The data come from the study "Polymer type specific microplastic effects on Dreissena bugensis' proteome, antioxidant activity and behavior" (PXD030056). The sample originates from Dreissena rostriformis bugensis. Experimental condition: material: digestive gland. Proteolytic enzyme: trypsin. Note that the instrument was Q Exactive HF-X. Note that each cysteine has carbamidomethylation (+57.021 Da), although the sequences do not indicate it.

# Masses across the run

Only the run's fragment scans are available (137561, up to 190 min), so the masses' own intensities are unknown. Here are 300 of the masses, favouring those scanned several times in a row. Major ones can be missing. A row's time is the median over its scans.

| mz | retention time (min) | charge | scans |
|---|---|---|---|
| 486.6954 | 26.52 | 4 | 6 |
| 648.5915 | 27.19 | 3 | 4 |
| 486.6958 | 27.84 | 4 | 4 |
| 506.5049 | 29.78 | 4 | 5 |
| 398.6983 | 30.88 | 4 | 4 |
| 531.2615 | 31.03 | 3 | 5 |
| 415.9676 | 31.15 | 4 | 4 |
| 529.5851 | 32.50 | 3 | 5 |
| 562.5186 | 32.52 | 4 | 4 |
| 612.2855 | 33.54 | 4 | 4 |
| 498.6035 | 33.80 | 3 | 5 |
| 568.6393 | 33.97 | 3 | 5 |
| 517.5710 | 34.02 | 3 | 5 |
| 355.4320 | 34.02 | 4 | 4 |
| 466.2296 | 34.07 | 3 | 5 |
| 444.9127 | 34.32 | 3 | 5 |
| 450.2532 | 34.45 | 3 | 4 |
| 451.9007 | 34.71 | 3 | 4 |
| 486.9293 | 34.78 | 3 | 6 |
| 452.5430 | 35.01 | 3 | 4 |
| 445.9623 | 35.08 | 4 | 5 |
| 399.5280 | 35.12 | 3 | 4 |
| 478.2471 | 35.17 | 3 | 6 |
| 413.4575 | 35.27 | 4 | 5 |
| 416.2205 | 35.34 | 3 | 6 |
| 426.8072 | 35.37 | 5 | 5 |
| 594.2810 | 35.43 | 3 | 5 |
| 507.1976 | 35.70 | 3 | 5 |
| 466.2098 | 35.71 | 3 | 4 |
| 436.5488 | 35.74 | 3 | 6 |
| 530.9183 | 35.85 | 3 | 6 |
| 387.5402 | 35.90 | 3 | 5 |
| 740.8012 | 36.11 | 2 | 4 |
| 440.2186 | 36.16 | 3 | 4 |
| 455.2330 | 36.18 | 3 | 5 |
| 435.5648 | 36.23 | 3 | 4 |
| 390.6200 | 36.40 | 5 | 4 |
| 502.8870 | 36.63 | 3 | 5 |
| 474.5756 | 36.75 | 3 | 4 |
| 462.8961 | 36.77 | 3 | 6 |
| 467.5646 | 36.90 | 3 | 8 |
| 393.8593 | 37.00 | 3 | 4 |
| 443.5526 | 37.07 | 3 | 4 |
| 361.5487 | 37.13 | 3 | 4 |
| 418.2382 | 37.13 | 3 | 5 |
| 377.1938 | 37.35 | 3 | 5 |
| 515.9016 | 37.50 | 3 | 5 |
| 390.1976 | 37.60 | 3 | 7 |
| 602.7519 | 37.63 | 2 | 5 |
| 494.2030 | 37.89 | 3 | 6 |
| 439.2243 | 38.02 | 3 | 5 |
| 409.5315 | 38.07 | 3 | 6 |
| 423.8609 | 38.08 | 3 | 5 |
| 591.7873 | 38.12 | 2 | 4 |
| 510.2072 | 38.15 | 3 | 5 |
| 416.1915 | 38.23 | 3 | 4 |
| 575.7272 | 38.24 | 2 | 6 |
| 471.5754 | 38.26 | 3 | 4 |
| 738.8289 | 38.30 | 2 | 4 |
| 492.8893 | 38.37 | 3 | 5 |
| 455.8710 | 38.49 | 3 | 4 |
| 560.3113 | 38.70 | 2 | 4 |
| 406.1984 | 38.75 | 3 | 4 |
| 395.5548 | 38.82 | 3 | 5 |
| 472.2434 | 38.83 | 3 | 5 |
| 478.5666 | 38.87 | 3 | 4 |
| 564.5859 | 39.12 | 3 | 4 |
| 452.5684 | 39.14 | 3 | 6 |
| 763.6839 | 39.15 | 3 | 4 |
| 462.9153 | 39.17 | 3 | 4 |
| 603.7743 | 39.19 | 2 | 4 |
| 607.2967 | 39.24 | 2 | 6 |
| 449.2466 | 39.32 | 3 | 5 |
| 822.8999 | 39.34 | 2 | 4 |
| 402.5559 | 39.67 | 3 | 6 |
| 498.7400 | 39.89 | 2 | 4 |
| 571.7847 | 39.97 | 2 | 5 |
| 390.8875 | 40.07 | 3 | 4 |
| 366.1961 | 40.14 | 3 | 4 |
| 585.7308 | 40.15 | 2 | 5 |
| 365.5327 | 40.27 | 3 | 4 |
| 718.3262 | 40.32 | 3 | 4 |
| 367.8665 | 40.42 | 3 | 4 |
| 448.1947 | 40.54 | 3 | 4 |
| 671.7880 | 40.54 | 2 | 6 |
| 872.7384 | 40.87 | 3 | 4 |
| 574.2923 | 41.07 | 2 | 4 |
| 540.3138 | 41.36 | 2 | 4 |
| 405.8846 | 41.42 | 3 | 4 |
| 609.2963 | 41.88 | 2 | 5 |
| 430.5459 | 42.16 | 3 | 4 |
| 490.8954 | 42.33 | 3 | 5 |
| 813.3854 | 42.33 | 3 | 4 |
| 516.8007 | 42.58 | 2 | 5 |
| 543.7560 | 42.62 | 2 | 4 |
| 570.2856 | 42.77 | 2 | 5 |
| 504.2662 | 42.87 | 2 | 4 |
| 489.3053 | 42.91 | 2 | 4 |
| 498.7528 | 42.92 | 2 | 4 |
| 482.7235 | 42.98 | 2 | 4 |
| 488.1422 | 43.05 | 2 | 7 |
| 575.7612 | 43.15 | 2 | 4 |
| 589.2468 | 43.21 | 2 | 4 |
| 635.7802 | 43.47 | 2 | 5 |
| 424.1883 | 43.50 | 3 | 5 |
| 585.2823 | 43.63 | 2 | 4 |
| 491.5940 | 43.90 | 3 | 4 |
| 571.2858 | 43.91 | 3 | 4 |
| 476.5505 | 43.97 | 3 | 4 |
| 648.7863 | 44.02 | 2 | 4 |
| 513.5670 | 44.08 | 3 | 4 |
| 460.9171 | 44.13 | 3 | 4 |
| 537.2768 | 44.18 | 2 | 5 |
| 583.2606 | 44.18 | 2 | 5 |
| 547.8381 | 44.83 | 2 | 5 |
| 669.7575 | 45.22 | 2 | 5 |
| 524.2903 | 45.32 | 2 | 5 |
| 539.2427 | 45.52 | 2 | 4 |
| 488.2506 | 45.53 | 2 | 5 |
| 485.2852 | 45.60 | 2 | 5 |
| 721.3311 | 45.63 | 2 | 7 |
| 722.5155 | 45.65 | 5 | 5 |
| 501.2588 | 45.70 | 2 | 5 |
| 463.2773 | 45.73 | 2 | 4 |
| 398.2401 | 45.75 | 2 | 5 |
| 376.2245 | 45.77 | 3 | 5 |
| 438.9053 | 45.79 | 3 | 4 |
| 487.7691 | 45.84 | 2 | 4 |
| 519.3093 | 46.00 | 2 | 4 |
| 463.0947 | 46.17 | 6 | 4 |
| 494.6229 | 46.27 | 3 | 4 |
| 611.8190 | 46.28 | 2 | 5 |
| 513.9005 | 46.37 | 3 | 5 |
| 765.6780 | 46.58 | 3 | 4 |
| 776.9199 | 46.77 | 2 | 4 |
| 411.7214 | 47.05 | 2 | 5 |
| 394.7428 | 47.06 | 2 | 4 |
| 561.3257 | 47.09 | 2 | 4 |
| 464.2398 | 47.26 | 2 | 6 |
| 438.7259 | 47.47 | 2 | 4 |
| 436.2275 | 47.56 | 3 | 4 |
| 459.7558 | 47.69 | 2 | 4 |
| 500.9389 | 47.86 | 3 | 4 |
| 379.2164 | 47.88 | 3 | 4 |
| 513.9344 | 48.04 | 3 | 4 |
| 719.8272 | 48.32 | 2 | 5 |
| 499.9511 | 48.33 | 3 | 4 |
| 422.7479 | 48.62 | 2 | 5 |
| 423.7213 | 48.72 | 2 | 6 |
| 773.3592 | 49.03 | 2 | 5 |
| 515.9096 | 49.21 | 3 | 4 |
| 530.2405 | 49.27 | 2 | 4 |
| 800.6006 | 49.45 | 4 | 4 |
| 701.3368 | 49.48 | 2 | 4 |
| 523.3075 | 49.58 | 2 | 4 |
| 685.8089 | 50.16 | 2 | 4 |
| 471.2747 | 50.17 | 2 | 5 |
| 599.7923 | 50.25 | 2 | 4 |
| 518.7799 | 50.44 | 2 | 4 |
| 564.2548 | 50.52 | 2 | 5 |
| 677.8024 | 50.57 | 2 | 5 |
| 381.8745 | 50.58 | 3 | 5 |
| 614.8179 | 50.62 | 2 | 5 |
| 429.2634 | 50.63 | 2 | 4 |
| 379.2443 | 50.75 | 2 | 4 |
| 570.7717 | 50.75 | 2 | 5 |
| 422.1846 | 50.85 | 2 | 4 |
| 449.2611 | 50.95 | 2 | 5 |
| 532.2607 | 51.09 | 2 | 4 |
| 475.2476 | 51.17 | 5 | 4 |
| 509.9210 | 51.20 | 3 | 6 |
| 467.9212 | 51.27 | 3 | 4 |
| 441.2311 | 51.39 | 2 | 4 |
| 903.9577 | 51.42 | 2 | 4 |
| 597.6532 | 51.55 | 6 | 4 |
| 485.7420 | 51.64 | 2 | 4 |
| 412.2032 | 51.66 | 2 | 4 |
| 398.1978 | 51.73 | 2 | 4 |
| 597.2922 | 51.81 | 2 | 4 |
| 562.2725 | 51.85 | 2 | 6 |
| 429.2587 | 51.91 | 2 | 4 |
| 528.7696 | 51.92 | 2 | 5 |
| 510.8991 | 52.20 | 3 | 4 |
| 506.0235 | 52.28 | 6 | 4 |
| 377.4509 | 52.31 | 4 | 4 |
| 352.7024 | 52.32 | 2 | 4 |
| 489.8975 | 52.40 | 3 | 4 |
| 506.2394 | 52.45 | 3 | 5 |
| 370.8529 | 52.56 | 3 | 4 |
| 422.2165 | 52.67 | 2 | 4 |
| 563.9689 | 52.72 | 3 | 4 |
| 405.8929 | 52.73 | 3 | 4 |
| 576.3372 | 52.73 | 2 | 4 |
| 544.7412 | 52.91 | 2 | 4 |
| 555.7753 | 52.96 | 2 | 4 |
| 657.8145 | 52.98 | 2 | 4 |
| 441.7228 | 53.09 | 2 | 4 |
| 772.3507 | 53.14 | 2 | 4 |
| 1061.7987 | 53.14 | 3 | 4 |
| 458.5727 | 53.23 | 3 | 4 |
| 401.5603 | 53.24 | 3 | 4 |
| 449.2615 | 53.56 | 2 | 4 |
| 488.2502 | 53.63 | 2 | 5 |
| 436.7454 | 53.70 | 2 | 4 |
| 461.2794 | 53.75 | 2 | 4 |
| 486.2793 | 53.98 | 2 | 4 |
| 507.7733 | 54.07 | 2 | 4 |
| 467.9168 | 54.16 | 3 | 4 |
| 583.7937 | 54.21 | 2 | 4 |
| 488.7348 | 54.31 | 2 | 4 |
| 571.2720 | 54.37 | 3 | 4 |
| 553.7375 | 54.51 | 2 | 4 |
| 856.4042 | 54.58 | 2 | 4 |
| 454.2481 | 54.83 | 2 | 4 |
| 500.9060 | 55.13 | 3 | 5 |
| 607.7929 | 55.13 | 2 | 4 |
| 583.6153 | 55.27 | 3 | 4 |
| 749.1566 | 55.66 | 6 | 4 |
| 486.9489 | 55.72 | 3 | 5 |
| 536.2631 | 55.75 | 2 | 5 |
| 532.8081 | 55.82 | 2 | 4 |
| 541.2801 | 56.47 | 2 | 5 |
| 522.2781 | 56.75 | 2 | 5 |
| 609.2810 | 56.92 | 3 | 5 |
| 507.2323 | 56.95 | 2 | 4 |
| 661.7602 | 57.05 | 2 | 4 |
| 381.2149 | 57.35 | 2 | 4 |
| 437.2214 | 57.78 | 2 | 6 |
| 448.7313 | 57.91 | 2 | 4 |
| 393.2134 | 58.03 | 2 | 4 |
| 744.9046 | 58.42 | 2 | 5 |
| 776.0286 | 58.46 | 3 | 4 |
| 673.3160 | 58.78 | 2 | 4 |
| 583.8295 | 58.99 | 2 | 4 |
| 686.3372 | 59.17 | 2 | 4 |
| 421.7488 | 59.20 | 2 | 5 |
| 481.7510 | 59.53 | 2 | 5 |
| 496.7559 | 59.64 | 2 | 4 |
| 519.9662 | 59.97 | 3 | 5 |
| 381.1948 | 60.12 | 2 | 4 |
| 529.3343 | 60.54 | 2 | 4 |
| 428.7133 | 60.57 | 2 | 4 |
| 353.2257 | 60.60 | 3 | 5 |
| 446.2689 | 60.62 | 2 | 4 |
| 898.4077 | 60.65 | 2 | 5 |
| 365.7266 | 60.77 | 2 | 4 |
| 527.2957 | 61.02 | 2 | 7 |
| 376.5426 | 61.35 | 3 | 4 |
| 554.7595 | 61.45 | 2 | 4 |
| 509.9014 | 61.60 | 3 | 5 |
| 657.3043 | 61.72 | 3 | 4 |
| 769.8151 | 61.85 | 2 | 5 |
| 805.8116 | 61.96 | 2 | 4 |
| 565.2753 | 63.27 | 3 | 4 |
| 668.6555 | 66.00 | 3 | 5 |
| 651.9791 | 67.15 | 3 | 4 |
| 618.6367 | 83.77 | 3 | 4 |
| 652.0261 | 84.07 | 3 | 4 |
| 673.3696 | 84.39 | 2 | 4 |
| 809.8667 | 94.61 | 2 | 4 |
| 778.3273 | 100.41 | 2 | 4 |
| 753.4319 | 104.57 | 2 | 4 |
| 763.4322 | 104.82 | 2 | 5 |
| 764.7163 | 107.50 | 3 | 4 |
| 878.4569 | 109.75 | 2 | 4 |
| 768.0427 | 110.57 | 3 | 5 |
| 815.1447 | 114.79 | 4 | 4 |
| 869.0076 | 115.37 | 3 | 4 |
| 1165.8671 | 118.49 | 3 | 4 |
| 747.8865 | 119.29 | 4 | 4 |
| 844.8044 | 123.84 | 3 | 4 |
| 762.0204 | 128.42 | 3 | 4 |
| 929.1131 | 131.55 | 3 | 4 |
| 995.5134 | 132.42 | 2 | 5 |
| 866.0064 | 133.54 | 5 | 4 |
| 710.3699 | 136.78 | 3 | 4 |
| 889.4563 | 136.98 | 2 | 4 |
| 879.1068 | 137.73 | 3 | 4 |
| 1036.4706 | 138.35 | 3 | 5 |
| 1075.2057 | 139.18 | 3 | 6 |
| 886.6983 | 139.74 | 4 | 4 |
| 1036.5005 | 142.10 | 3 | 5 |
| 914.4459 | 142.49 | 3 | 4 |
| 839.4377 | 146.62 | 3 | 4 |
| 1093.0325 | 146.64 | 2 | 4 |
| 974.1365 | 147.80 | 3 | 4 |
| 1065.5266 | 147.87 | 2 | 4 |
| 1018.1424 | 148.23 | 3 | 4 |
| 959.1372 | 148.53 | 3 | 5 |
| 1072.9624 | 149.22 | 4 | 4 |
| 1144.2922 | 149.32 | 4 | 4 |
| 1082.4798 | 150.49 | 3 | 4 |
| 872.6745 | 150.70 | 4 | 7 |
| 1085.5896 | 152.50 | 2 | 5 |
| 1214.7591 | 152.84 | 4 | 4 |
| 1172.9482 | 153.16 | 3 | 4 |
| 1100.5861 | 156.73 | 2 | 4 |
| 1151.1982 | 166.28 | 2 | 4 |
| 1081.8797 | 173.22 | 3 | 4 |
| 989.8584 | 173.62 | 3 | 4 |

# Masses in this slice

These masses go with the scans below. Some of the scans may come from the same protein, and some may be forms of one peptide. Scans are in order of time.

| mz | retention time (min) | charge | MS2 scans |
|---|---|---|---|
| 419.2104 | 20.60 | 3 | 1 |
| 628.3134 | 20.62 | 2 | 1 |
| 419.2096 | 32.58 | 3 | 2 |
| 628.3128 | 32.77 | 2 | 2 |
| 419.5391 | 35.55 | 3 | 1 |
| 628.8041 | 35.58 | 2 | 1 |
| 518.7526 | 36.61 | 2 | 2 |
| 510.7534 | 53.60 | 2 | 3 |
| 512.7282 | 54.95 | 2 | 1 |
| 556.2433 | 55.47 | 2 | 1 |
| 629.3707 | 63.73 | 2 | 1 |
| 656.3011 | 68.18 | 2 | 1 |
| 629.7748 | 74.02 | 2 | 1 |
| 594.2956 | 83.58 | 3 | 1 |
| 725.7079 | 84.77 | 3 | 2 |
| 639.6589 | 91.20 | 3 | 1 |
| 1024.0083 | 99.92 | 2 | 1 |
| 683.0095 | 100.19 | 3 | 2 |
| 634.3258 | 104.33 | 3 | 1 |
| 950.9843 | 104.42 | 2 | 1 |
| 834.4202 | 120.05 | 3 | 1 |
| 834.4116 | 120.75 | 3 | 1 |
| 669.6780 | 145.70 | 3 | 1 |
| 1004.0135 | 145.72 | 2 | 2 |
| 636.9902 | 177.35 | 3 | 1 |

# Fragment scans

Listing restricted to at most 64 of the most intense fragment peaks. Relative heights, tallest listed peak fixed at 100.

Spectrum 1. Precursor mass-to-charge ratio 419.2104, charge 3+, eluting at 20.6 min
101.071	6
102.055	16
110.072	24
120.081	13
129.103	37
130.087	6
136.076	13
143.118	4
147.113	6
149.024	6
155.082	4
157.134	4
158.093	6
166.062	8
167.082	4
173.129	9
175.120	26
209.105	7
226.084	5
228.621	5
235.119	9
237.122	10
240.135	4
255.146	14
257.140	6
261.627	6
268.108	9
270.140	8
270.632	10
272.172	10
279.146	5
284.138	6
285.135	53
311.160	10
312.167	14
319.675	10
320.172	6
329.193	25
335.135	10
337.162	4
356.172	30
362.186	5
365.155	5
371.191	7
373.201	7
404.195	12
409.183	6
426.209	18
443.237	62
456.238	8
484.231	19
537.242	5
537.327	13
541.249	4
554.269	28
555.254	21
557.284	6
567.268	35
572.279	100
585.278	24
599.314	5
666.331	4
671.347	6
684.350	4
Marked peaks:
m/z 572.279: y5
m/z 443.237: y4
m/z 285.135: b2
m/z 567.268: b5-18
m/z 356.172: b3
m/z 554.269: y5-18
m/z 175.120: y1
m/z 329.193: y3
m/z 585.278: b5
m/z 110.072: Imm-H
m/z 555.254: y5-17
m/z 484.231: b4
m/z 426.209: y4-17
m/z 102.055: Imm-E
m/z 312.167: y3-17
m/z 255.146: y2-17
m/z 120.081: Imm-F
m/z 272.172: y2
m/z 456.238: a4
m/z 209.105: int. HA
m/z 284.138: b5-18^2+
m/z 557.284: a5
m/z 257.140: a2
m/z 101.071: Imm-Q
m/z 158.093: y1-17
m/z 671.347: y6
m/z 666.331: b6-18
m/z 337.162: int. HAQ
m/z 155.082: int. GP
m/z 684.350: b6
Sequences that fit:
* FHAQTVENGPR: 0.99

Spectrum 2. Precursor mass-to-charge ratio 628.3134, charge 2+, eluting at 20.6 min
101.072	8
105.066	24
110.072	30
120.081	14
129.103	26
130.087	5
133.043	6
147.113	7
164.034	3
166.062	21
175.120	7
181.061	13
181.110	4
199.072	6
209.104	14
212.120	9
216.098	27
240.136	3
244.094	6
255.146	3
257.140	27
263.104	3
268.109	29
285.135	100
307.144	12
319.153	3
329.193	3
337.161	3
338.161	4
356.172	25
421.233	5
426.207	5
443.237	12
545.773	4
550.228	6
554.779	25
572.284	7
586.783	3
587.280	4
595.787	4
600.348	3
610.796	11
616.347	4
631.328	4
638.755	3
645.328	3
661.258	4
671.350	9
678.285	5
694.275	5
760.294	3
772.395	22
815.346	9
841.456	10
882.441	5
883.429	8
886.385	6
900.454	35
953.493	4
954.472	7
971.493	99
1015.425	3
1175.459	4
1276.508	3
Same neutral mass as scan 1, at another charge and at about the same time. Shared peaks include that scan's b2, b3, y1, y3, y4, y5 and y6.
Marked peaks:
m/z 285.135: b2
m/z 971.493: y9
m/z 900.454: y8
m/z 110.072: Imm-H
m/z 257.140: a2
m/z 216.098: int. EN-28
m/z 356.172: b3
m/z 554.779: y10^2+
m/z 772.395: y7
m/z 120.081: Imm-F
m/z 209.104: int. HA
m/z 443.237: y4
m/z 671.350: y6
m/z 101.072: Imm-Q
m/z 883.429: y8-17
m/z 572.284: y5
m/z 954.472: y9-17
m/z 175.120: y1
m/z 244.094: int. EN
m/z 882.441: y8-18
m/z 426.207: y4-17
m/z 545.773: y10-18^2+
m/z 338.161: b3-18
m/z 181.110: int. HA-28
m/z 255.146: y2-17
m/z 329.193: y3
m/z 337.161: int. HAQ
Sequences that fit:
* FHAQTVENGPR: 0.99

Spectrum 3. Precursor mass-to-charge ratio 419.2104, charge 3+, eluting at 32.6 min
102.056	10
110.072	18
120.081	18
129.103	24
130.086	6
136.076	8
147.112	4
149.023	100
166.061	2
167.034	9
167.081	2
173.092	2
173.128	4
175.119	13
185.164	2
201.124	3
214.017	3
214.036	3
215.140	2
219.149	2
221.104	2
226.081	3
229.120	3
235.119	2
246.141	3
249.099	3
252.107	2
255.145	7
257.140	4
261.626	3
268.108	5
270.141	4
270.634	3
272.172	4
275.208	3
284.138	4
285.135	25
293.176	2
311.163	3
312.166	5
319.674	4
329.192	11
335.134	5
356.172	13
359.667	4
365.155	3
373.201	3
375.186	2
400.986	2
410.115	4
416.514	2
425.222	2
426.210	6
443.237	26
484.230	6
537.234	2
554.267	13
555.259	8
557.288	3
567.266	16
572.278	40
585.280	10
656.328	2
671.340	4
The same precursor as scan 1, but 12 min later. Recurring here: scan 1's b3, b4, b5, y1, y2, y3, y4 and y5.
Marked peaks:
m/z 572.278: y5
m/z 443.237: y4
m/z 285.135: b2
m/z 120.081: Imm-F
m/z 110.072: Imm-H
m/z 567.266: b5-18
m/z 554.267: y5-18
m/z 175.119: y1
m/z 356.172: b3
m/z 329.192: y3
m/z 585.280: b5
m/z 102.056: Imm-E
m/z 255.145: y2-17
m/z 484.230: b4
m/z 426.210: y4-17
m/z 312.166: y3-17
m/z 257.140: a2
m/z 272.172: y2
m/z 284.138: b5-18^2+
m/z 173.128: int. TV-28
m/z 557.288: a5
m/z 229.120: int. VE
m/z 201.124: int. TV
Sequences that fit:
* FHAQTVENGPR: 0.99

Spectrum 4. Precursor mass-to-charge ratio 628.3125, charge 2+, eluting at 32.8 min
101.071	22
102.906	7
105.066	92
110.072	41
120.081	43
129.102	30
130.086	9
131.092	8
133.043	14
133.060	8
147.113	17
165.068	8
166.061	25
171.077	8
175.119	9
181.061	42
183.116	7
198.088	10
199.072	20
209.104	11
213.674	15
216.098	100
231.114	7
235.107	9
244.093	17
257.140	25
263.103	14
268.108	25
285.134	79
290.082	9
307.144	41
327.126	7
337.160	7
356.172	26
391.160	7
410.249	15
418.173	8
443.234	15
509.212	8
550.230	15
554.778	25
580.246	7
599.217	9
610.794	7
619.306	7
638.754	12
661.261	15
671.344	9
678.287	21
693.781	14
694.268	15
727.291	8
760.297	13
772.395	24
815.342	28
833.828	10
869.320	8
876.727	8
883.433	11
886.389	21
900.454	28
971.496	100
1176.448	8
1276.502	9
Same neutral mass as scan 1, in a different charge state, but 12 min later. Shared peaks include scan 1's b2, b3, y1, y4 and y6.
Marked peaks:
m/z 971.496: y9
m/z 285.134: b2
m/z 120.081: Imm-F
m/z 110.072: Imm-H
m/z 900.454: y8
m/z 356.172: b3
m/z 554.778: y10^2+
m/z 257.140: a2
m/z 772.395: y7
m/z 101.071: Imm-Q
m/z 443.234: y4
m/z 883.433: y8-17
m/z 671.344: y6
m/z 175.119: y1
m/z 337.160: int. HAQ
m/z 619.306: precursor-18^2+
Sequences that fit:
* FHAQTVENGPR: 0.99
Likely co-fragmented peptide: SQFDQTCEAHQNECK (3+, m/z 627.92): y1 147.113, b2 216.098, y2 307.144, y4 550.230, y5 678.287, y6 815.342, y7 886.389, y10 1276.502

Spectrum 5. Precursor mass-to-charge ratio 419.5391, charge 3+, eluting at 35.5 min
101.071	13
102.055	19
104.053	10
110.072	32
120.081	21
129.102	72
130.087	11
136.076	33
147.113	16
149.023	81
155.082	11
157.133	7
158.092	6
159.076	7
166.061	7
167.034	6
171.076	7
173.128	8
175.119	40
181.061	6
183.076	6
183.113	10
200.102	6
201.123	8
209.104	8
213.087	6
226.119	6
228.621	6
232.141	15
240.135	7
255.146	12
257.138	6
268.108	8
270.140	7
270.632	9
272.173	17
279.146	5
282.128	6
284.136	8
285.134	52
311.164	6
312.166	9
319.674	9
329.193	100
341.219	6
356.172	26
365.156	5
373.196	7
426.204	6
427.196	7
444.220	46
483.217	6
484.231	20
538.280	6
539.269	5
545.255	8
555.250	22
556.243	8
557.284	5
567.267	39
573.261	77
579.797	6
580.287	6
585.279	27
Relative to scan 2, this peptide measures about 0.98 Da heavier. Shared peaks include that scan's b2, b3, y1 and y3. Shifted by that mass: that scan's y4 to 444.220, y5 to 573.261.
Marked peaks:
m/z 329.193: y3
m/z 573.261: y5
m/z 285.134: b2
m/z 444.220: y4
m/z 175.119: y1
m/z 567.267: b5-18
m/z 110.072: Imm-H
m/z 585.279: b5
m/z 356.172: b3
m/z 555.250: y5-18
m/z 120.081: Imm-F
m/z 484.231: b4
m/z 102.055: Imm-E
m/z 272.173: y2
m/z 101.071: Imm-Q
m/z 255.146: y2-17
m/z 155.082: int. GP
m/z 183.113: int. TV-18
m/z 312.166: y3-17
m/z 209.104: int. HA
m/z 201.123: int. TV
m/z 173.128: int. TV-28
m/z 284.136: b5-18^2+
m/z 427.196: y4-17
m/z 200.102: int. AQ
m/z 158.092: y1-17
m/z 257.138: a2
m/z 557.284: a5
Sequences that fit:
* FHAQTVEN(deam)GPR: 0.99

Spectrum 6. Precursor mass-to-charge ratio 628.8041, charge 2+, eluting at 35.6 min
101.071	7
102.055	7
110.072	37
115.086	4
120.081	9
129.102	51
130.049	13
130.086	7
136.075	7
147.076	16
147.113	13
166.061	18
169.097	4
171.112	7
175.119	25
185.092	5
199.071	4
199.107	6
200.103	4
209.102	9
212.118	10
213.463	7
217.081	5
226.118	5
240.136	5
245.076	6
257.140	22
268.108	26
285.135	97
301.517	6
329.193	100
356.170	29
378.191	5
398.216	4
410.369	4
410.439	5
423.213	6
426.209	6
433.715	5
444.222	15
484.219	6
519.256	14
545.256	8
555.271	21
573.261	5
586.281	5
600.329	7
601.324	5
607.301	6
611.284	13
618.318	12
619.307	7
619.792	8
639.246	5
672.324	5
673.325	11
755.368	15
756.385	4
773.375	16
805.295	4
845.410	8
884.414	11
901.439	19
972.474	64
The same neutral mass as scan 5, at another charge and at about the same time. Recurring here: scan 5's b2, b3, y1, y3, y4 and y5.
Marked peaks:
m/z 329.193: y3
m/z 285.135: b2
m/z 972.474: y9
m/z 110.072: Imm-H
m/z 356.170: b3
m/z 175.119: y1
m/z 257.140: a2
m/z 555.271: y10^2+
m/z 901.439: y8
m/z 773.375: y7
m/z 755.368: y7-18
m/z 444.222: y4
m/z 884.414: y8-17
m/z 209.102: int. HA
m/z 120.081: Imm-F
m/z 619.792: precursor-18^2+
m/z 102.055: Imm-E
m/z 101.071: Imm-Q
m/z 426.209: y4-18
m/z 245.076: int. EN(deam)
m/z 484.219: b9-18^2+
m/z 378.191: y7-18^2+
m/z 672.324: y6
m/z 217.081: int. EN(deam)-28
m/z 573.261: y5
m/z 200.103: int. AQ
Sequences that fit:
* FHAQTVEN(deam)GPR: 0.99

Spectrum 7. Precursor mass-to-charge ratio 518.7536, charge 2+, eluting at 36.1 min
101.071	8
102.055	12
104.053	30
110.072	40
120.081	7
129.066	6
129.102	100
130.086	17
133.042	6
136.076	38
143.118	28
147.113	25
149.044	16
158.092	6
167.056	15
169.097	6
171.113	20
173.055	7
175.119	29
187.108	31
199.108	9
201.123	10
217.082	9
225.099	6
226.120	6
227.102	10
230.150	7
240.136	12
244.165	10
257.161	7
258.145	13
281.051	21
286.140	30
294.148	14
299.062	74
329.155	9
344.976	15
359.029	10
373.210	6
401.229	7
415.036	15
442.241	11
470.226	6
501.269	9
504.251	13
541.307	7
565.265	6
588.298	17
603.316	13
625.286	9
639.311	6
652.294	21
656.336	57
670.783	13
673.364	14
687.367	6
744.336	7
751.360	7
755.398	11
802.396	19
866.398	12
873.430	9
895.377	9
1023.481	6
Marked peaks:
m/z 129.102: y1-18
m/z 104.053: Imm-M
m/z 286.140: b3
m/z 143.118: a2
m/z 147.113: y1
m/z 652.294: y6
m/z 171.113: b2
m/z 802.396: y8-64
m/z 588.298: y6-64
m/z 130.086: y1-17
m/z 294.148: y2
m/z 258.145: a3
m/z 866.398: y8
m/z 501.269: y5-64
m/z 873.430: y9-64
m/z 230.150: y2-64
m/z 751.360: y7
m/z 565.265: y5
m/z 687.367: y7-64
Sequences that fit:
* VADVSGDVM(ox)K: 0.99

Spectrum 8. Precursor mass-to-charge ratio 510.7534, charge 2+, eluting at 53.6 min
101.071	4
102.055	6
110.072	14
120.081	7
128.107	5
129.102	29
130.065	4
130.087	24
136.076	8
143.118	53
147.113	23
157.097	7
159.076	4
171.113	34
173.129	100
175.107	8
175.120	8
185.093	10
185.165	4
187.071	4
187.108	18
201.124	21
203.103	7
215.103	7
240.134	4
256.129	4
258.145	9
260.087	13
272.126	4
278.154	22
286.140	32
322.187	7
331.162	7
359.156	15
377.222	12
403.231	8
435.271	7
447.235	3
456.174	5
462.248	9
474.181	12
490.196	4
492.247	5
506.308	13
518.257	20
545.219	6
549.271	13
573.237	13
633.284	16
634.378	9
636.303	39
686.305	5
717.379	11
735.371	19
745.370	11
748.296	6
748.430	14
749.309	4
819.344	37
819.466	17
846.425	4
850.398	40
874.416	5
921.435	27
Relative to scan 7, this peptide measures about 16.00 Da lighter. Shared peaks include scan 7's b2, b3 and y1. Shifted by that mass: scan 7's y2 to 278.154, y5 to 549.271, y6 to 636.303, y7 to 735.371, y8 to 850.398.
Marked peaks:
m/z 143.118: a2
m/z 850.398: y8
m/z 636.303: y6
m/z 171.113: b2
m/z 286.140: b3
m/z 129.102: y1-18
m/z 921.435: y9
m/z 130.087: y1-17
m/z 147.113: y1
m/z 278.154: y2
m/z 735.371: y7
m/z 359.156: int. DVSG
m/z 260.087: int. SGD
m/z 549.271: y5
m/z 377.222: y3
m/z 258.145: a3
m/z 492.247: y4
m/z 272.126: int. GDV
Sequences that fit:
* VADVSGDVMK: 0.99

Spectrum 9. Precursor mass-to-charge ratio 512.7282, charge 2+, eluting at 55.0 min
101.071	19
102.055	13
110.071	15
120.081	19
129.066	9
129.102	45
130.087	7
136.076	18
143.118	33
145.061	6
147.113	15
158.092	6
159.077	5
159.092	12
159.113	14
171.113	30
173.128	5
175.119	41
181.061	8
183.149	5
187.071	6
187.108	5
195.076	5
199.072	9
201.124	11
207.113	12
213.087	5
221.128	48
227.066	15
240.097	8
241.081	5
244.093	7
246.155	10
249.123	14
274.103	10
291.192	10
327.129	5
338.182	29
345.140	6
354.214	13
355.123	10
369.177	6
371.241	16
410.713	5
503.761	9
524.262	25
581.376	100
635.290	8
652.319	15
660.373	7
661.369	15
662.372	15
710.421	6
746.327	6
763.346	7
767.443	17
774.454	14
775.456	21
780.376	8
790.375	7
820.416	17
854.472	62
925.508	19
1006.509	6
Marked peaks:
m/z 175.119: y1
m/z 338.182: y2
m/z 524.262: y3
m/z 101.071: Imm-Q
m/z 136.076: Imm-Y
m/z 227.066: b2-18
m/z 652.319: y4
m/z 102.055: a1
m/z 159.092: Imm-W
m/z 355.123: b3-18
m/z 635.290: y4-17
m/z 780.376: y5
m/z 763.346: y5-17
m/z 158.092: y1-17
m/z 345.140: a3
Sequences that fit:
* EDQQWYR: 0.99

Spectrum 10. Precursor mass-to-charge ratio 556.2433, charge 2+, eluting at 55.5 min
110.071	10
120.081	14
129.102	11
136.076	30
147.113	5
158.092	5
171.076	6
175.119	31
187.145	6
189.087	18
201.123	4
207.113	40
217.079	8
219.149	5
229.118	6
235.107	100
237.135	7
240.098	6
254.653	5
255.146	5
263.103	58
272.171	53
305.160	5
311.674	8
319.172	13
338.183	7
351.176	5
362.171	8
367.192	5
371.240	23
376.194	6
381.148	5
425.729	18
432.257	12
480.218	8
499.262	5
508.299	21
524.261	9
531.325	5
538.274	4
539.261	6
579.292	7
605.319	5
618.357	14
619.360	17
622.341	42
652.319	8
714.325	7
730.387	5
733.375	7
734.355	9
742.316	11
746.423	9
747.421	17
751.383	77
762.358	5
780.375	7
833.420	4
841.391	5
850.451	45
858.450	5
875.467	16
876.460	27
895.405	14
Against scan 9, the neutral mass is about 87.03 Da heavier. The peaks in common include that scan's y1, y2, y3, y4 and y5.
Marked peaks:
m/z 175.119: y1
m/z 136.076: Imm-Y
m/z 189.087: a2
m/z 895.405: y6
m/z 524.261: y3
m/z 652.319: y4
m/z 217.079: b2
m/z 338.183: y2
m/z 780.375: y5
m/z 158.092: y1-17
Sequences that fit:
* SEDQQWYR: 0.90

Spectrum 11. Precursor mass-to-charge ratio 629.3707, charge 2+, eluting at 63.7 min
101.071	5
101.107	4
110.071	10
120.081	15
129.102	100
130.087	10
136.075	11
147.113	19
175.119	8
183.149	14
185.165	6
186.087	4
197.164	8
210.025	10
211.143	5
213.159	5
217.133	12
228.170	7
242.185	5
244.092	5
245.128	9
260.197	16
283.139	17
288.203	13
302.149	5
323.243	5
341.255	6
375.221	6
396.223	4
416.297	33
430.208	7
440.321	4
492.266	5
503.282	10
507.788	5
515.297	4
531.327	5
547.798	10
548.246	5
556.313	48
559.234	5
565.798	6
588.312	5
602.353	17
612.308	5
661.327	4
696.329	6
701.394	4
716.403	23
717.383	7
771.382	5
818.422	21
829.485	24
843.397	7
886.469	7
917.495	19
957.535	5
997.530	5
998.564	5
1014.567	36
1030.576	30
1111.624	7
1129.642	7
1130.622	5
Marked peaks: no assignments
Sequences that fit: not identified

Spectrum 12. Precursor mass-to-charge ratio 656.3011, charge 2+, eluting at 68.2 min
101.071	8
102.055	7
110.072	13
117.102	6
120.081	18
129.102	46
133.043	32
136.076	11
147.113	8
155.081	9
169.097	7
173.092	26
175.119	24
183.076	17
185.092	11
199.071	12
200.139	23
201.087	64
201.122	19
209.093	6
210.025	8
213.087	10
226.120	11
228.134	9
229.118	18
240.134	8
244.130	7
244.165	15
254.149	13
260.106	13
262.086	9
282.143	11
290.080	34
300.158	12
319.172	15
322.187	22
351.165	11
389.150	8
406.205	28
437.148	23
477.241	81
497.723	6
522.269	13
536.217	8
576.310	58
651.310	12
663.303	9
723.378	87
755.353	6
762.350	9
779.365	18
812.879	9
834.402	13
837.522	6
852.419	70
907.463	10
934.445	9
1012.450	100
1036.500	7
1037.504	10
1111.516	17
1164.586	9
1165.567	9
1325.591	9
Marked peaks:
m/z 1012.450: y9
m/z 723.378: y7
m/z 477.241: y5
m/z 852.419: y8
m/z 201.087: b2
m/z 576.310: y6
m/z 290.080: int. CE
m/z 133.043: Imm-C(cam)
m/z 406.205: y4
m/z 173.092: a2
m/z 175.119: y1
m/z 437.148: int. CEF
m/z 120.081: Imm-F
m/z 1111.516: y10
m/z 183.076: b2-18
m/z 319.172: y3
m/z 260.106: int. VC
m/z 834.402: y8-18
m/z 300.158: b3
m/z 282.143: b3-18
m/z 262.086: int. CE-28
m/z 536.217: int. VCEF
m/z 389.150: int. VCE
m/z 102.055: a1
m/z 497.723: y9-18^2+
Sequences that fit:
* EAVCEFVASGSR: 0.99

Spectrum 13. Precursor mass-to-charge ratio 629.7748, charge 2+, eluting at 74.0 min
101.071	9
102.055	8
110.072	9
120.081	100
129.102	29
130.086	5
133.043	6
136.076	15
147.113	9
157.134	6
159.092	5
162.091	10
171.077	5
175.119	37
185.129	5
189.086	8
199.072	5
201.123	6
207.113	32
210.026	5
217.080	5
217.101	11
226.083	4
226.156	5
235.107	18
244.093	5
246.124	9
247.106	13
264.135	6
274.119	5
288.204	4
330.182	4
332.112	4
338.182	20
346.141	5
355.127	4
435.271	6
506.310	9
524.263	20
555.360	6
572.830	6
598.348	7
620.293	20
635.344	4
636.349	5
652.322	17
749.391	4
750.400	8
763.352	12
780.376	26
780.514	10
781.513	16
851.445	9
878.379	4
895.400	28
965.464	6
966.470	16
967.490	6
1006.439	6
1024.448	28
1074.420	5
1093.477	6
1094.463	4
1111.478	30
Compared with scan 10, this peptide measures about 147.06 Da heavier. Shared peaks include that scan's y1, y2, y3, y4, y5 and y6.
Marked peaks:
m/z 120.081: Imm-F
m/z 175.119: y1
m/z 207.113: a2
m/z 1111.478: y8
m/z 1024.448: y7
m/z 895.400: y6
m/z 780.376: y5
m/z 524.263: y3
m/z 338.182: y2
m/z 235.107: b2
m/z 652.322: y4
m/z 136.076: Imm-Y
m/z 763.352: y5-17
m/z 101.071: Imm-Q
m/z 189.086: int. SE-28
m/z 102.055: Imm-E
m/z 1093.477: y8-18
m/z 1006.439: y7-18
m/z 346.141: b3-18
m/z 199.072: int. SE-18
m/z 244.093: int. DQ
m/z 217.080: int. SE
m/z 159.092: Imm-W
m/z 878.379: y6-17
Sequences that fit:
* FSEDQQWYR: 0.99
Likely co-fragmented peptide: QYDTNEAFLR (2+, m/z 628.80): y2 288.204, y3 435.271, y4 506.310, y6 749.391, y8 965.464

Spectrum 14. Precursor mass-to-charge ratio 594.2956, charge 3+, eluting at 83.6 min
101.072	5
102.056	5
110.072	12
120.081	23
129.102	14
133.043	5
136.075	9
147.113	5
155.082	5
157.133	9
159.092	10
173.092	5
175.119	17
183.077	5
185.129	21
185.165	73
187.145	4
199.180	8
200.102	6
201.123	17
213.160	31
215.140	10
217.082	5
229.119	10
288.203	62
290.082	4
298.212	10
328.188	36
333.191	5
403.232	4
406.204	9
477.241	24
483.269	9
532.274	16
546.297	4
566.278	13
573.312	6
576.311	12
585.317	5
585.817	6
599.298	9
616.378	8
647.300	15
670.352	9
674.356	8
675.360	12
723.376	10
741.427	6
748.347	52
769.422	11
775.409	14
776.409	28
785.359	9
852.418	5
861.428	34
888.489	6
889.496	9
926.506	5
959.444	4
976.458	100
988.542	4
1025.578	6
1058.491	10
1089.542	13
Relative to scan 12, the neutral mass is about 469.28 Da heavier. Recurring here: scan 12's y1, y4, y5, y6, y7 and y8. Shifted by that mass: that scan's b2 to 670.352 (b6 here), b3 to 769.422 (b7 here).
Marked peaks:
m/z 477.241: y5
m/z 120.081: Imm-F
m/z 175.119: y1
m/z 647.300: y12-18^2+
m/z 576.311: y6
m/z 769.422: b7
m/z 1058.491: b9
m/z 723.376: y7
m/z 406.204: y4
m/z 670.352: b6
m/z 741.427: a7
m/z 183.077: b2-18
m/z 173.092: a2
m/z 852.418: y8
m/z 133.043: Imm-C(cam)
m/z 102.056: Imm-E
Sequences that fit:
* AERLEAVCEFVASGSR: 0.99
Likely co-fragmented peptide: VLDITDEDIR (2+, m/z 594.81): b2 213.160, y2 288.203, b3 328.188, y3 403.232, y4 532.274, y6 748.347, y7 861.428, y8 976.458, y9 1089.542

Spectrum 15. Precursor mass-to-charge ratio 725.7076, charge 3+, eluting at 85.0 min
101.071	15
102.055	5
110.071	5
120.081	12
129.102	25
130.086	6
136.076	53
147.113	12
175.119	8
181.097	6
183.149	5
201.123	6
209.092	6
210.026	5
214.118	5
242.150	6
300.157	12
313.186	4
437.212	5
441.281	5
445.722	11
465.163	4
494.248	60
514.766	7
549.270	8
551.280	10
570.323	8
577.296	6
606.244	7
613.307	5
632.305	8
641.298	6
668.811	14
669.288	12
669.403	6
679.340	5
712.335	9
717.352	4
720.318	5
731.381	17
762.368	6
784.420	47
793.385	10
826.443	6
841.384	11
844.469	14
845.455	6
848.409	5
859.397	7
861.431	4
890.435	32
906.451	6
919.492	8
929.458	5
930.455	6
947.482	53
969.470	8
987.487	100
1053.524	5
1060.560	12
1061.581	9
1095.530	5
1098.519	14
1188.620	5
Marked peaks:
m/z 987.487: y9
m/z 494.248: y9^2+
m/z 947.482: b8
m/z 136.076: Imm-Y
m/z 784.420: b7
m/z 890.435: y8
m/z 129.102: y1-18
m/z 101.071: Imm-Q
m/z 1098.519: y10-17
m/z 147.113: y1
m/z 1060.560: b9
m/z 120.081: Imm-F
m/z 445.722: y8^2+
m/z 551.280: y5
m/z 793.385: y7
m/z 549.270: y10-18^2+
m/z 570.323: b5
m/z 969.470: y9-18
m/z 919.492: a8
m/z 859.397: y15-17^2+
m/z 242.150: int. IQ
m/z 130.086: y1-17
m/z 930.455: b8-17
m/z 906.451: b16-17^2+
m/z 679.340: y6
m/z 214.118: int. VN
m/z 437.212: y8-17^2+
m/z 1188.620: b10
m/z 102.055: Imm-E
m/z 441.281: b4
m/z 313.186: int. VNV
Sequences that fit:
* KVNVEVDYIQPPNQGFAEK: 0.99

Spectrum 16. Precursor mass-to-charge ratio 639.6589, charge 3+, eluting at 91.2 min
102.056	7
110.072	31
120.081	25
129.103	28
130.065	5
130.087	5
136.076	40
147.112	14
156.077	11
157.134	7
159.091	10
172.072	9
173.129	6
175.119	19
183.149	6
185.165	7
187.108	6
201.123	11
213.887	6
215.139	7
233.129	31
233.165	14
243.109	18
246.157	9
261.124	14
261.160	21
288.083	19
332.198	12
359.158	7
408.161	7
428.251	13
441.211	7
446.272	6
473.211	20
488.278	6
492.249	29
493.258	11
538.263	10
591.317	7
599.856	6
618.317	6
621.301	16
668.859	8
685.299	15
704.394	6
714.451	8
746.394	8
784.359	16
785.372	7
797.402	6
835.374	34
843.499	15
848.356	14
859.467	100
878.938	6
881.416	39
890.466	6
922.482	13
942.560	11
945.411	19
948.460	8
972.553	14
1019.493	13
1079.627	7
Marked peaks:
m/z 859.467: b7
m/z 136.076: Imm-Y
m/z 881.416: y7-64
m/z 473.211: y7^2+
m/z 945.411: y7
m/z 175.119: y1
m/z 784.359: y6-64
m/z 621.301: y5-64
m/z 685.299: y5
m/z 261.124: y4-17^2+
m/z 848.356: y6
m/z 972.553: b8
m/z 538.263: y4
m/z 246.157: y2
m/z 408.161: int. PYM(ox)
m/z 102.056: Imm-E
m/z 215.139: b2
m/z 441.211: y7-64^2+
Sequences that fit:
* ITRPLYDIPYM(ox)YEAR: 0.99

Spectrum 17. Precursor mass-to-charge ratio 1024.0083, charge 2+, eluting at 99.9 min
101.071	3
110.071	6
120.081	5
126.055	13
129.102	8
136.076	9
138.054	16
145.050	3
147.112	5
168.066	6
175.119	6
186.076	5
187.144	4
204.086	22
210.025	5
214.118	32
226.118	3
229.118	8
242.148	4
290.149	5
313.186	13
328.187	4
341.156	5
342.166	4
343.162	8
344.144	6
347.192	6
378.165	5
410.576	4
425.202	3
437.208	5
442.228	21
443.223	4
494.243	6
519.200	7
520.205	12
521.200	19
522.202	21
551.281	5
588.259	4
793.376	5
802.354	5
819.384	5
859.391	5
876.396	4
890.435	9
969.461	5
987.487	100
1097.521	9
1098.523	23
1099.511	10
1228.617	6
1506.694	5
Against scan 15, the neutral mass is about 128.10 Da lighter. Shared peaks include scan 15's y1, y5, y7, y8, y9 and y9^2+. Moved by the same mass: that scan's b4 to 313.186 (b3 here), b5 to 442.228 (b4 here), b8 to 819.384 (b7 here).
Marked peaks:
m/z 987.487: y9
m/z 214.118: b2
m/z 1098.523: y10-17
m/z 442.228: b4
m/z 313.186: b3
m/z 136.076: Imm-Y
m/z 1097.521: y10-18
m/z 890.435: y8
m/z 129.102: y1-18
m/z 343.162: int. NVE
m/z 229.118: int. VE
m/z 1228.617: y11
m/z 347.192: y3
m/z 494.243: y9^2+
m/z 344.144: int. EVD
m/z 819.384: b7
m/z 378.165: int. VDY
m/z 551.281: y5
m/z 793.376: y7
m/z 120.081: Imm-F
m/z 802.354: b7-17
m/z 147.112: y1
m/z 242.148: int. IQ
m/z 328.187: int. VEV
m/z 425.202: b4-17
m/z 101.071: Imm-Q
m/z 226.118: int. QP
Sequences that fit:
* VNVEVDYIQPPNQGFAEK: 0.99

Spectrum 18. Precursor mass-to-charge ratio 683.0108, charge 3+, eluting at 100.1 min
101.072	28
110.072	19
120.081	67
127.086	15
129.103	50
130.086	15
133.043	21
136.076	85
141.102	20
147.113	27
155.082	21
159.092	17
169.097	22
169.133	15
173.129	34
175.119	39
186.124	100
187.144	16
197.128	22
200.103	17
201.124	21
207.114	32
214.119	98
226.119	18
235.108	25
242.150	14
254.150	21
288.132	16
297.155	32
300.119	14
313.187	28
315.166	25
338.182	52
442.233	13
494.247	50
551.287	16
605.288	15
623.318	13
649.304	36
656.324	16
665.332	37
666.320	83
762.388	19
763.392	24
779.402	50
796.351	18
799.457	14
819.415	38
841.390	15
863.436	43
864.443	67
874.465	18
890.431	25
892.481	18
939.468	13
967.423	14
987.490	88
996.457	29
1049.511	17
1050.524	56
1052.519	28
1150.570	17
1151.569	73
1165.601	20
The same neutral mass as scan 17, in a different charge state and at about the same time. Shared peaks include that scan's b2, b3, b4, y1, y5, y8, y9 and y9^2+.
Marked peaks:
m/z 186.124: a2
m/z 214.119: b2
m/z 987.490: y9
m/z 136.076: Imm-Y
m/z 120.081: Imm-F
m/z 494.247: y9^2+
m/z 129.103: y1-18
m/z 101.072: Imm-Q
m/z 313.187: b3
m/z 147.113: y1
m/z 890.431: y8
m/z 656.324: b6
m/z 551.287: y5
m/z 130.086: y1-17
m/z 442.233: b4
Sequences that fit:
* VNVEVDYIQPPNQGFAEK: 0.90
Likely co-fragmented peptide: NVTWTLSNLCR (2+, m/z 682.34): y1 175.119, b3 315.166, y5 649.304, y6 762.388, y7 863.436, y9 1150.570

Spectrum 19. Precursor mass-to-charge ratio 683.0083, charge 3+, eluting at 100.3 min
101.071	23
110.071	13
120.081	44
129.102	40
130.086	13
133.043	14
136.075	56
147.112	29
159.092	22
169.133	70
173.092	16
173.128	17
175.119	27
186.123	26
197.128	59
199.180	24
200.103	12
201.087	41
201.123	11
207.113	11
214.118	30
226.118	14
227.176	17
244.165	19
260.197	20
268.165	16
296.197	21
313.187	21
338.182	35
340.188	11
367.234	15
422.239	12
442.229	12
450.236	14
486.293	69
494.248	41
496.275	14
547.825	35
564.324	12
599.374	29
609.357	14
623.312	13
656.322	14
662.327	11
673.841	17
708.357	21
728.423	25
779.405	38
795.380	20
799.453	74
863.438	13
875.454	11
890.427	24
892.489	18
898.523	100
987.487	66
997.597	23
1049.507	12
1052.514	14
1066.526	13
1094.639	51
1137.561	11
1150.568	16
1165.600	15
Same neutral mass as scan 17, at another charge and at about the same time. Recurring here: that scan's b2, b3, b4, y1, y8, y9 and y9^2+.
Marked peaks:
m/z 987.487: y9
m/z 136.075: Imm-Y
m/z 120.081: Imm-F
m/z 494.248: y9^2+
m/z 129.102: y1-18
m/z 214.118: b2
m/z 147.112: y1
m/z 186.123: a2
m/z 890.427: y8
m/z 101.071: Imm-Q
m/z 313.187: b3
m/z 656.322: b6
m/z 130.086: y1-17
m/z 442.229: b4
Sequences that fit:
* VNVEVDYIQPPNQGFAEK: 0.90

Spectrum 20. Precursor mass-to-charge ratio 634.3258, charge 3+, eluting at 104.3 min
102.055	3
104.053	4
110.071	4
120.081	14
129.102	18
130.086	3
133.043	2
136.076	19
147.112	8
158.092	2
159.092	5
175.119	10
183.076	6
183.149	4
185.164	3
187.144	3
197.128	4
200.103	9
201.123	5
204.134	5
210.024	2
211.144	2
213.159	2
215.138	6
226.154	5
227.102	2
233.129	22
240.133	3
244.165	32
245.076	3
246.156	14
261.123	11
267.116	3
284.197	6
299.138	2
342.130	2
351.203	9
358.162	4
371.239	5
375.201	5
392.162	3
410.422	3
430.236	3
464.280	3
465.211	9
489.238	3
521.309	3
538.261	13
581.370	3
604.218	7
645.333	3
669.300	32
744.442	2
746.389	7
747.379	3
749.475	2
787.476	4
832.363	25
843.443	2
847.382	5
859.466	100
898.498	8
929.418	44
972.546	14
Compared with scan 16, this peptide measures about 16.00 Da lighter. Shared peaks include that scan's b2, b7, b8, y1, y2 and y4. Moved by the same mass, divided by the ion's charge: scan 16's y5 to 669.300, y6 to 832.363, y7 to 929.418, y7^2+ to 465.211.
Marked peaks:
m/z 859.466: b7
m/z 929.418: y7
m/z 669.300: y5
m/z 832.363: y6
m/z 136.076: Imm-Y
m/z 246.156: y2
m/z 972.546: b8
m/z 538.261: y4
m/z 261.123: y4-17^2+
m/z 175.119: y1
m/z 465.211: y7^2+
m/z 215.138: b2
m/z 371.239: b3
m/z 375.201: y3
m/z 183.149: int. PL-28
m/z 104.053: Imm-M
m/z 197.128: b2-18
m/z 581.370: b5
m/z 102.055: Imm-E
m/z 187.144: a2
m/z 430.236: b7^2+
m/z 392.162: int. PYM
m/z 744.442: b6
m/z 211.144: int. PL
m/z 158.092: y1-17
Sequences that fit:
* ITRPLYDIPYMYEAR: 0.99

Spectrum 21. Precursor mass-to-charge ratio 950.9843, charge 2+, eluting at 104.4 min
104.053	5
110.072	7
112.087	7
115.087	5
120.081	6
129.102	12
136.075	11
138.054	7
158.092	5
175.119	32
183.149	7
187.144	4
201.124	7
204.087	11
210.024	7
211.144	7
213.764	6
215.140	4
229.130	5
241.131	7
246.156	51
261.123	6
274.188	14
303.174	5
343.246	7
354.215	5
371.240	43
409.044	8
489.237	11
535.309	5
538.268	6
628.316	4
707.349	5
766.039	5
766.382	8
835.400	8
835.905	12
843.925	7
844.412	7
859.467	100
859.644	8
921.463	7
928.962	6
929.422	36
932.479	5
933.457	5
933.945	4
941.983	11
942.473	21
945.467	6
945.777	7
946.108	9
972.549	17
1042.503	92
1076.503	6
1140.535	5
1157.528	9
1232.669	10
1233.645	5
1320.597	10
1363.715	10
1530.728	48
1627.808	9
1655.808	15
The same neutral mass as scan 20, in a different charge state and at about the same time. The peaks in common include that scan's b2, b3, b7, b8, y1, y2, y4 and y7.
Marked peaks:
m/z 859.467: b7
m/z 1042.503: y8
m/z 246.156: y2
m/z 1530.728: y12
m/z 371.240: b3
m/z 929.422: y7
m/z 175.119: y1
m/z 942.473: precursor-17^2+
m/z 972.549: b8
m/z 1655.808: b13
m/z 835.905: y13-17^2+ isotope
m/z 136.075: Imm-Y
m/z 489.237: int. PLYD
m/z 941.983: precursor-18^2+
m/z 1363.715: b11
m/z 1232.669: b10
m/z 1320.597: y10
m/z 1157.528: y9
m/z 835.400: y13-17^2+
m/z 343.246: a3
m/z 112.087: Imm-R-17
m/z 843.925: y13^2+
m/z 211.144: int. PL
m/z 183.149: int. PL-28
m/z 538.268: y4
m/z 261.123: int. PY
m/z 535.309: b9^2+
m/z 354.215: b3-17
m/z 158.092: y1-17
m/z 229.130: y2-17
m/z 104.053: Imm-M
m/z 215.140: b2
m/z 187.144: a2
Sequences that fit:
* ITRPLYDIPYMYEAR: 0.99

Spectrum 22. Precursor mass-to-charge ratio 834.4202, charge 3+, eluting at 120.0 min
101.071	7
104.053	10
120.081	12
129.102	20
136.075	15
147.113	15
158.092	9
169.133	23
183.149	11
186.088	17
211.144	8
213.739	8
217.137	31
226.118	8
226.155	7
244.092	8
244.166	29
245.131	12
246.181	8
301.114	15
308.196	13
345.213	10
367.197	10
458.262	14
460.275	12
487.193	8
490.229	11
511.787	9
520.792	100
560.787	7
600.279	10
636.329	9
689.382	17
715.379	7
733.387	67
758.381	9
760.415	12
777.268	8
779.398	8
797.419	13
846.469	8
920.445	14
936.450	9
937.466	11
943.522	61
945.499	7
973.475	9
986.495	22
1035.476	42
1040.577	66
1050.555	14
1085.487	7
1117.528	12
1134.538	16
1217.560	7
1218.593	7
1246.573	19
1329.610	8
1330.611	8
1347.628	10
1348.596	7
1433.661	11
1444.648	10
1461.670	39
Marked peaks:
m/z 520.792: y10^2+
m/z 733.387: y7
m/z 1040.577: y10
m/z 943.522: y9
m/z 1461.670: b12
m/z 217.137: a2
m/z 244.166: y2
m/z 986.495: b8
m/z 129.102: y1-18
m/z 1246.573: b10
m/z 147.113: y1
m/z 136.075: Imm-Y
m/z 308.196: int. PPL
m/z 1117.528: b9
m/z 245.131: b2
m/z 490.229: int. PGAYT
m/z 183.149: int. PL-28
m/z 1347.628: b11
m/z 367.197: y7^2+
m/z 1444.648: b12-17
m/z 104.053: Imm-M
m/z 345.213: y3
m/z 758.381: b6
m/z 511.787: y10-18^2+
m/z 636.329: y6
m/z 226.118: int. PGA
m/z 846.469: y8
m/z 211.144: int. PL
m/z 1330.611: b11-17
m/z 1329.610: b11-18
m/z 715.379: y7-18
m/z 226.155: y2-18
Sequences that fit:
* LMEDLRIDMETNPPLPGAYTPK: 0.99

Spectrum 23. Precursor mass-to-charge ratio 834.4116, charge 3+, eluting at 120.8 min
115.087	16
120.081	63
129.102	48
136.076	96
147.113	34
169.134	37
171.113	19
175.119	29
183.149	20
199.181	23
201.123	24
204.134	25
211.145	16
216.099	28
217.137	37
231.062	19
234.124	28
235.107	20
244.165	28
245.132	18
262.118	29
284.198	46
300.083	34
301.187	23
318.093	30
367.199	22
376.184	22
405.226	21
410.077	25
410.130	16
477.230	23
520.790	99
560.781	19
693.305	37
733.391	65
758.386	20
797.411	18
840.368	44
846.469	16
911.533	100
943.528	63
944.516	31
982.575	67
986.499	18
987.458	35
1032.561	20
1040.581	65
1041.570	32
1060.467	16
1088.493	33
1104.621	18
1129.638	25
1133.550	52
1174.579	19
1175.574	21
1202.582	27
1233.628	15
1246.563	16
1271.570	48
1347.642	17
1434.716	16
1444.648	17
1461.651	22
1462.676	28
The same precursor as scan 22. Recurring here: that scan's y1, y2, y7, y7^2+, y8, y9, y10 and y10^2+.
Marked peaks:
m/z 520.790: y10^2+
m/z 136.076: Imm-Y
m/z 1040.581: y10
m/z 733.391: y7
m/z 943.528: y9
m/z 129.102: y1-18
m/z 217.137: a2
m/z 147.113: y1
m/z 244.165: y2
m/z 1461.651: b12
m/z 367.199: y7^2+
m/z 758.386: b6
m/z 986.499: b8
m/z 245.132: b2
m/z 1444.648: b12-17
m/z 1347.642: b11
m/z 846.469: y8
m/z 1246.563: b10
Sequences that fit:
* LMEDLRIDMETNPPLPGAYTPK: 0.90

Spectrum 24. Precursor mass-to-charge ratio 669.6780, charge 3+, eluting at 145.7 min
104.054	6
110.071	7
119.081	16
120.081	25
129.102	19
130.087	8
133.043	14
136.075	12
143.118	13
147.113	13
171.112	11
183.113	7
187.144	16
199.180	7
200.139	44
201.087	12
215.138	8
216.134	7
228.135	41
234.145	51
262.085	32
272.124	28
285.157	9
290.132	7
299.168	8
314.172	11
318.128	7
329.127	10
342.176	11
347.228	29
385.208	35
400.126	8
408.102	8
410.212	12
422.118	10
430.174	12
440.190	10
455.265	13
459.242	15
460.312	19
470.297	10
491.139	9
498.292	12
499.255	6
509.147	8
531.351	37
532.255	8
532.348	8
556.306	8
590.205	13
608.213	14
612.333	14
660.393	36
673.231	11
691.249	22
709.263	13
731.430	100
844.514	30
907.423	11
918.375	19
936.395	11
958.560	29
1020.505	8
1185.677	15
Marked peaks:
m/z 731.430: y7
m/z 234.145: y2
m/z 200.139: int. IN-28
m/z 228.135: int. IN
m/z 531.351: y5
m/z 660.393: y6
m/z 385.208: int. IAEA
m/z 262.085: b2
m/z 844.514: y8
m/z 347.228: y3
m/z 958.560: y9
m/z 272.124: int. AEA
m/z 691.249: b6-18
m/z 460.312: y4
m/z 129.102: y1-18
m/z 918.375: b9-18
m/z 187.144: int. TI-28
m/z 1185.677: y12
m/z 608.213: b5
m/z 133.043: Imm-C(cam)
m/z 143.118: int. IG-28
m/z 590.205: b5-18
m/z 709.263: b6
m/z 147.113: y1
m/z 201.087: int. AE
m/z 314.172: int. IAE
m/z 171.112: int. IG
m/z 342.176: int. GGIN
m/z 936.395: b9
m/z 422.118: b3
m/z 285.157: int. GIN
m/z 491.139: b4-18
m/z 509.147: b4
m/z 215.138: int. TI
m/z 408.102: int. CCS
m/z 130.087: y1-17
m/z 216.134: y2-18
Sequences that fit:
* TCCSVTIGGINIAEALISK: 0.99

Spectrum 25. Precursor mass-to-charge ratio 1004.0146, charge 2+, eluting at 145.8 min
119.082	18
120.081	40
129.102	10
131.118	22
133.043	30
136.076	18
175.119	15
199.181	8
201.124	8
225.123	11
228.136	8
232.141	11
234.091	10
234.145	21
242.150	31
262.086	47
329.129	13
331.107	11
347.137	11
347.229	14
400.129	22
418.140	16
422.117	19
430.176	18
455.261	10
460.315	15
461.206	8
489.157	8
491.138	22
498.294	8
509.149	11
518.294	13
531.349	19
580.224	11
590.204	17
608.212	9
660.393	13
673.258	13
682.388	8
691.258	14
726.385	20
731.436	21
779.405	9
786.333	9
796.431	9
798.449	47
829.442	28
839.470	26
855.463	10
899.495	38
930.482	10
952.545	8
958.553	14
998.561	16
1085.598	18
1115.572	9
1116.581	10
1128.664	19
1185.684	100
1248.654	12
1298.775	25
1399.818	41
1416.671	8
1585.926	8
Same neutral mass as scan 24, at another charge and at about the same time. Shared peaks include scan 24's y2, y3, y4, y5, y6, y7, y9 and y12.
Marked peaks:
m/z 1185.684: y12
m/z 262.086: b2
m/z 1399.818: y14
m/z 133.043: Imm-C(cam)
m/z 1298.775: y13
m/z 491.138: b4-18
m/z 234.145: y2
m/z 731.436: y7
m/z 531.349: y5
m/z 1128.664: y11
m/z 422.117: b3
m/z 590.204: b5-18
m/z 460.315: y4
m/z 347.229: y3
m/z 958.553: y9
m/z 691.258: b6-18
m/z 660.393: y6
m/z 329.129: int. CSV-18
m/z 509.149: b4
m/z 580.224: a5
m/z 347.137: int. CSV
m/z 234.091: a2
m/z 129.102: y1-18
m/z 608.212: b5
m/z 228.136: int. IN
m/z 201.124: int. VT
m/z 1585.926: y16
Sequences that fit:
* TCCSVTIGGINIAEALISK: 0.99

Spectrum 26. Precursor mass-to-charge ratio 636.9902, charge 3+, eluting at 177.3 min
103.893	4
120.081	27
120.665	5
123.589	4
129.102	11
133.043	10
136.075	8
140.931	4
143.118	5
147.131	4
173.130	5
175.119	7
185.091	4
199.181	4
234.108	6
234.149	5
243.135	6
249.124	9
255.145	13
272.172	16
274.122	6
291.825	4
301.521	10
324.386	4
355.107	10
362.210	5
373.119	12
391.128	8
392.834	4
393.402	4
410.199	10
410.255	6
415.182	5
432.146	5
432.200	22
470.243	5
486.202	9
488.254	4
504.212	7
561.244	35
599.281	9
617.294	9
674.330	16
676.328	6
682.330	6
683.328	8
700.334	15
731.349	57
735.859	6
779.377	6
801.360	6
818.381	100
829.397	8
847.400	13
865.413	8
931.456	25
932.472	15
Marked peaks:
m/z 818.381: y7
m/z 731.349: y6
m/z 561.244: y4
m/z 120.081: Imm-F
m/z 931.456: y8
m/z 432.200: y3
m/z 272.172: y2
m/z 674.330: y5
m/z 700.334: b6-18
m/z 255.145: y2-17
m/z 847.400: b7-18
m/z 373.119: b3-18
m/z 133.043: Imm-C(cam)
m/z 617.294: b5
m/z 249.124: int. TF
m/z 486.202: b4-18
m/z 599.281: b5-18
m/z 391.128: b3
m/z 865.413: b7
m/z 504.212: b4
m/z 175.119: y1
m/z 801.360: y7-17
m/z 274.122: int. CL
m/z 243.135: int. IE
m/z 362.210: int. ITF
m/z 488.254: int. TCLI
Sequences that fit:
* ETCLITFLISGIECPR: 0.99

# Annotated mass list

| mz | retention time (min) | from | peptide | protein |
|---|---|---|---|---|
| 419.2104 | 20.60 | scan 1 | FHAQTVENGPR | Staphylococcal nuclease domain-containing protein 1 (A0A9D4CJC2) |
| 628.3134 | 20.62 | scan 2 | FHAQTVENGPR | Staphylococcal nuclease domain-containing protein 1 (A0A9D4CJC2) |
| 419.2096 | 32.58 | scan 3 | FHAQTVENGPR | Staphylococcal nuclease domain-containing protein 1 (A0A9D4CJC2) |
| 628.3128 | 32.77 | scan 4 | FHAQTVENGPR | Staphylococcal nuclease domain-containing protein 1 (A0A9D4CJC2) |
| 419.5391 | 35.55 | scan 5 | FHAQTVEN(deam)GPR | Staphylococcal nuclease domain-containing protein 1 (A0A9D4CJC2) |
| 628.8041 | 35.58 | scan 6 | FHAQTVEN(deam)GPR | Staphylococcal nuclease domain-containing protein 1 (A0A9D4CJC2) |
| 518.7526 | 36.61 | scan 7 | VADVSGDVM(ox)K | Staphylococcal nuclease domain-containing protein 1 (A0A9D4CJC2) |
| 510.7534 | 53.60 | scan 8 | VADVSGDVMK | Staphylococcal nuclease domain-containing protein 1 (A0A9D4CJC2) |
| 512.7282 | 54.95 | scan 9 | EDQQWYR | Staphylococcal nuclease domain-containing protein 1 (A0A9D4CJC2) |
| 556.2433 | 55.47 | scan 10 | SEDQQWYR | Staphylococcal nuclease domain-containing protein 1 (A0A9D4CJC2) |
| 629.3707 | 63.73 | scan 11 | not assigned | - |
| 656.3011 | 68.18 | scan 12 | EAVCEFVASGSR | Staphylococcal nuclease domain-containing protein 1 (A0A9D4CJC2) |
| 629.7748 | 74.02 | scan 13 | FSEDQQWYR | Staphylococcal nuclease domain-containing protein 1 (A0A9D4CJC2) |
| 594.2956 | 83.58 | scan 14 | AERLEAVCEFVASGSR | Staphylococcal nuclease domain-containing protein 1 (A0A9D4CJC2) |
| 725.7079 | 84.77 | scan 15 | KVNVEVDYIQPPNQGFAEK | Staphylococcal nuclease domain-containing protein 1 (A0A9D4CJC2) |
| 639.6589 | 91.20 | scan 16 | ITRPLYDIPYM(ox)YEAR | Staphylococcal nuclease domain-containing protein 1 (A0A9D4CJC2) |
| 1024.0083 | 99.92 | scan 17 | VNVEVDYIQPPNQGFAEK | Staphylococcal nuclease domain-containing protein 1 (A0A9D4CJC2) |
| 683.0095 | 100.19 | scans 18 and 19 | VNVEVDYIQPPNQGFAEK | Staphylococcal nuclease domain-containing protein 1 (A0A9D4CJC2) |
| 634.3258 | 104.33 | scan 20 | ITRPLYDIPYMYEAR | Staphylococcal nuclease domain-containing protein 1 (A0A9D4CJC2) |
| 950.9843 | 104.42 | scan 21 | ITRPLYDIPYMYEAR | Staphylococcal nuclease domain-containing protein 1 (A0A9D4CJC2) |
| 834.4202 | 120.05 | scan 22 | LMEDLRIDMETNPPLPGAYTPK | Staphylococcal nuclease domain-containing protein 1 (A0A9D4CJC2) |
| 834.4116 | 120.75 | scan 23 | LMEDLRIDMETNPPLPGAYTPK | Staphylococcal nuclease domain-containing protein 1 (A0A9D4CJC2) |
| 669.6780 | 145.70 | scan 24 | TCCSVTIGGINIAEALISK | Staphylococcal nuclease domain-containing protein 1 (A0A9D4CJC2) |
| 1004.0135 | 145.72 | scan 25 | TCCSVTIGGINIAEALISK | Staphylococcal nuclease domain-containing protein 1 (A0A9D4CJC2) |
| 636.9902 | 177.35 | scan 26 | ETCLITFLISGIECPR | Staphylococcal nuclease domain-containing protein 1 (A0A9D4CJC2) |

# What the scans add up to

- Scans 1, 2, 3, 4, 5, 6, 7, 8, 9, 10, 12, 13, 14, 15, 16, 17, 18, 19, 20, 21, 22, 23, 24, 25 and 26: 13 peptides of Staphylococcal nuclease domain-containing protein 1 (DPMN_051193, A0A9D4CJC2, Dreissena polymorpha). These scans cover residues 392-406, 417-454, 501-510, 521-536, 544-559, 692-702, 706-727 and 736-744 of its 907 residues.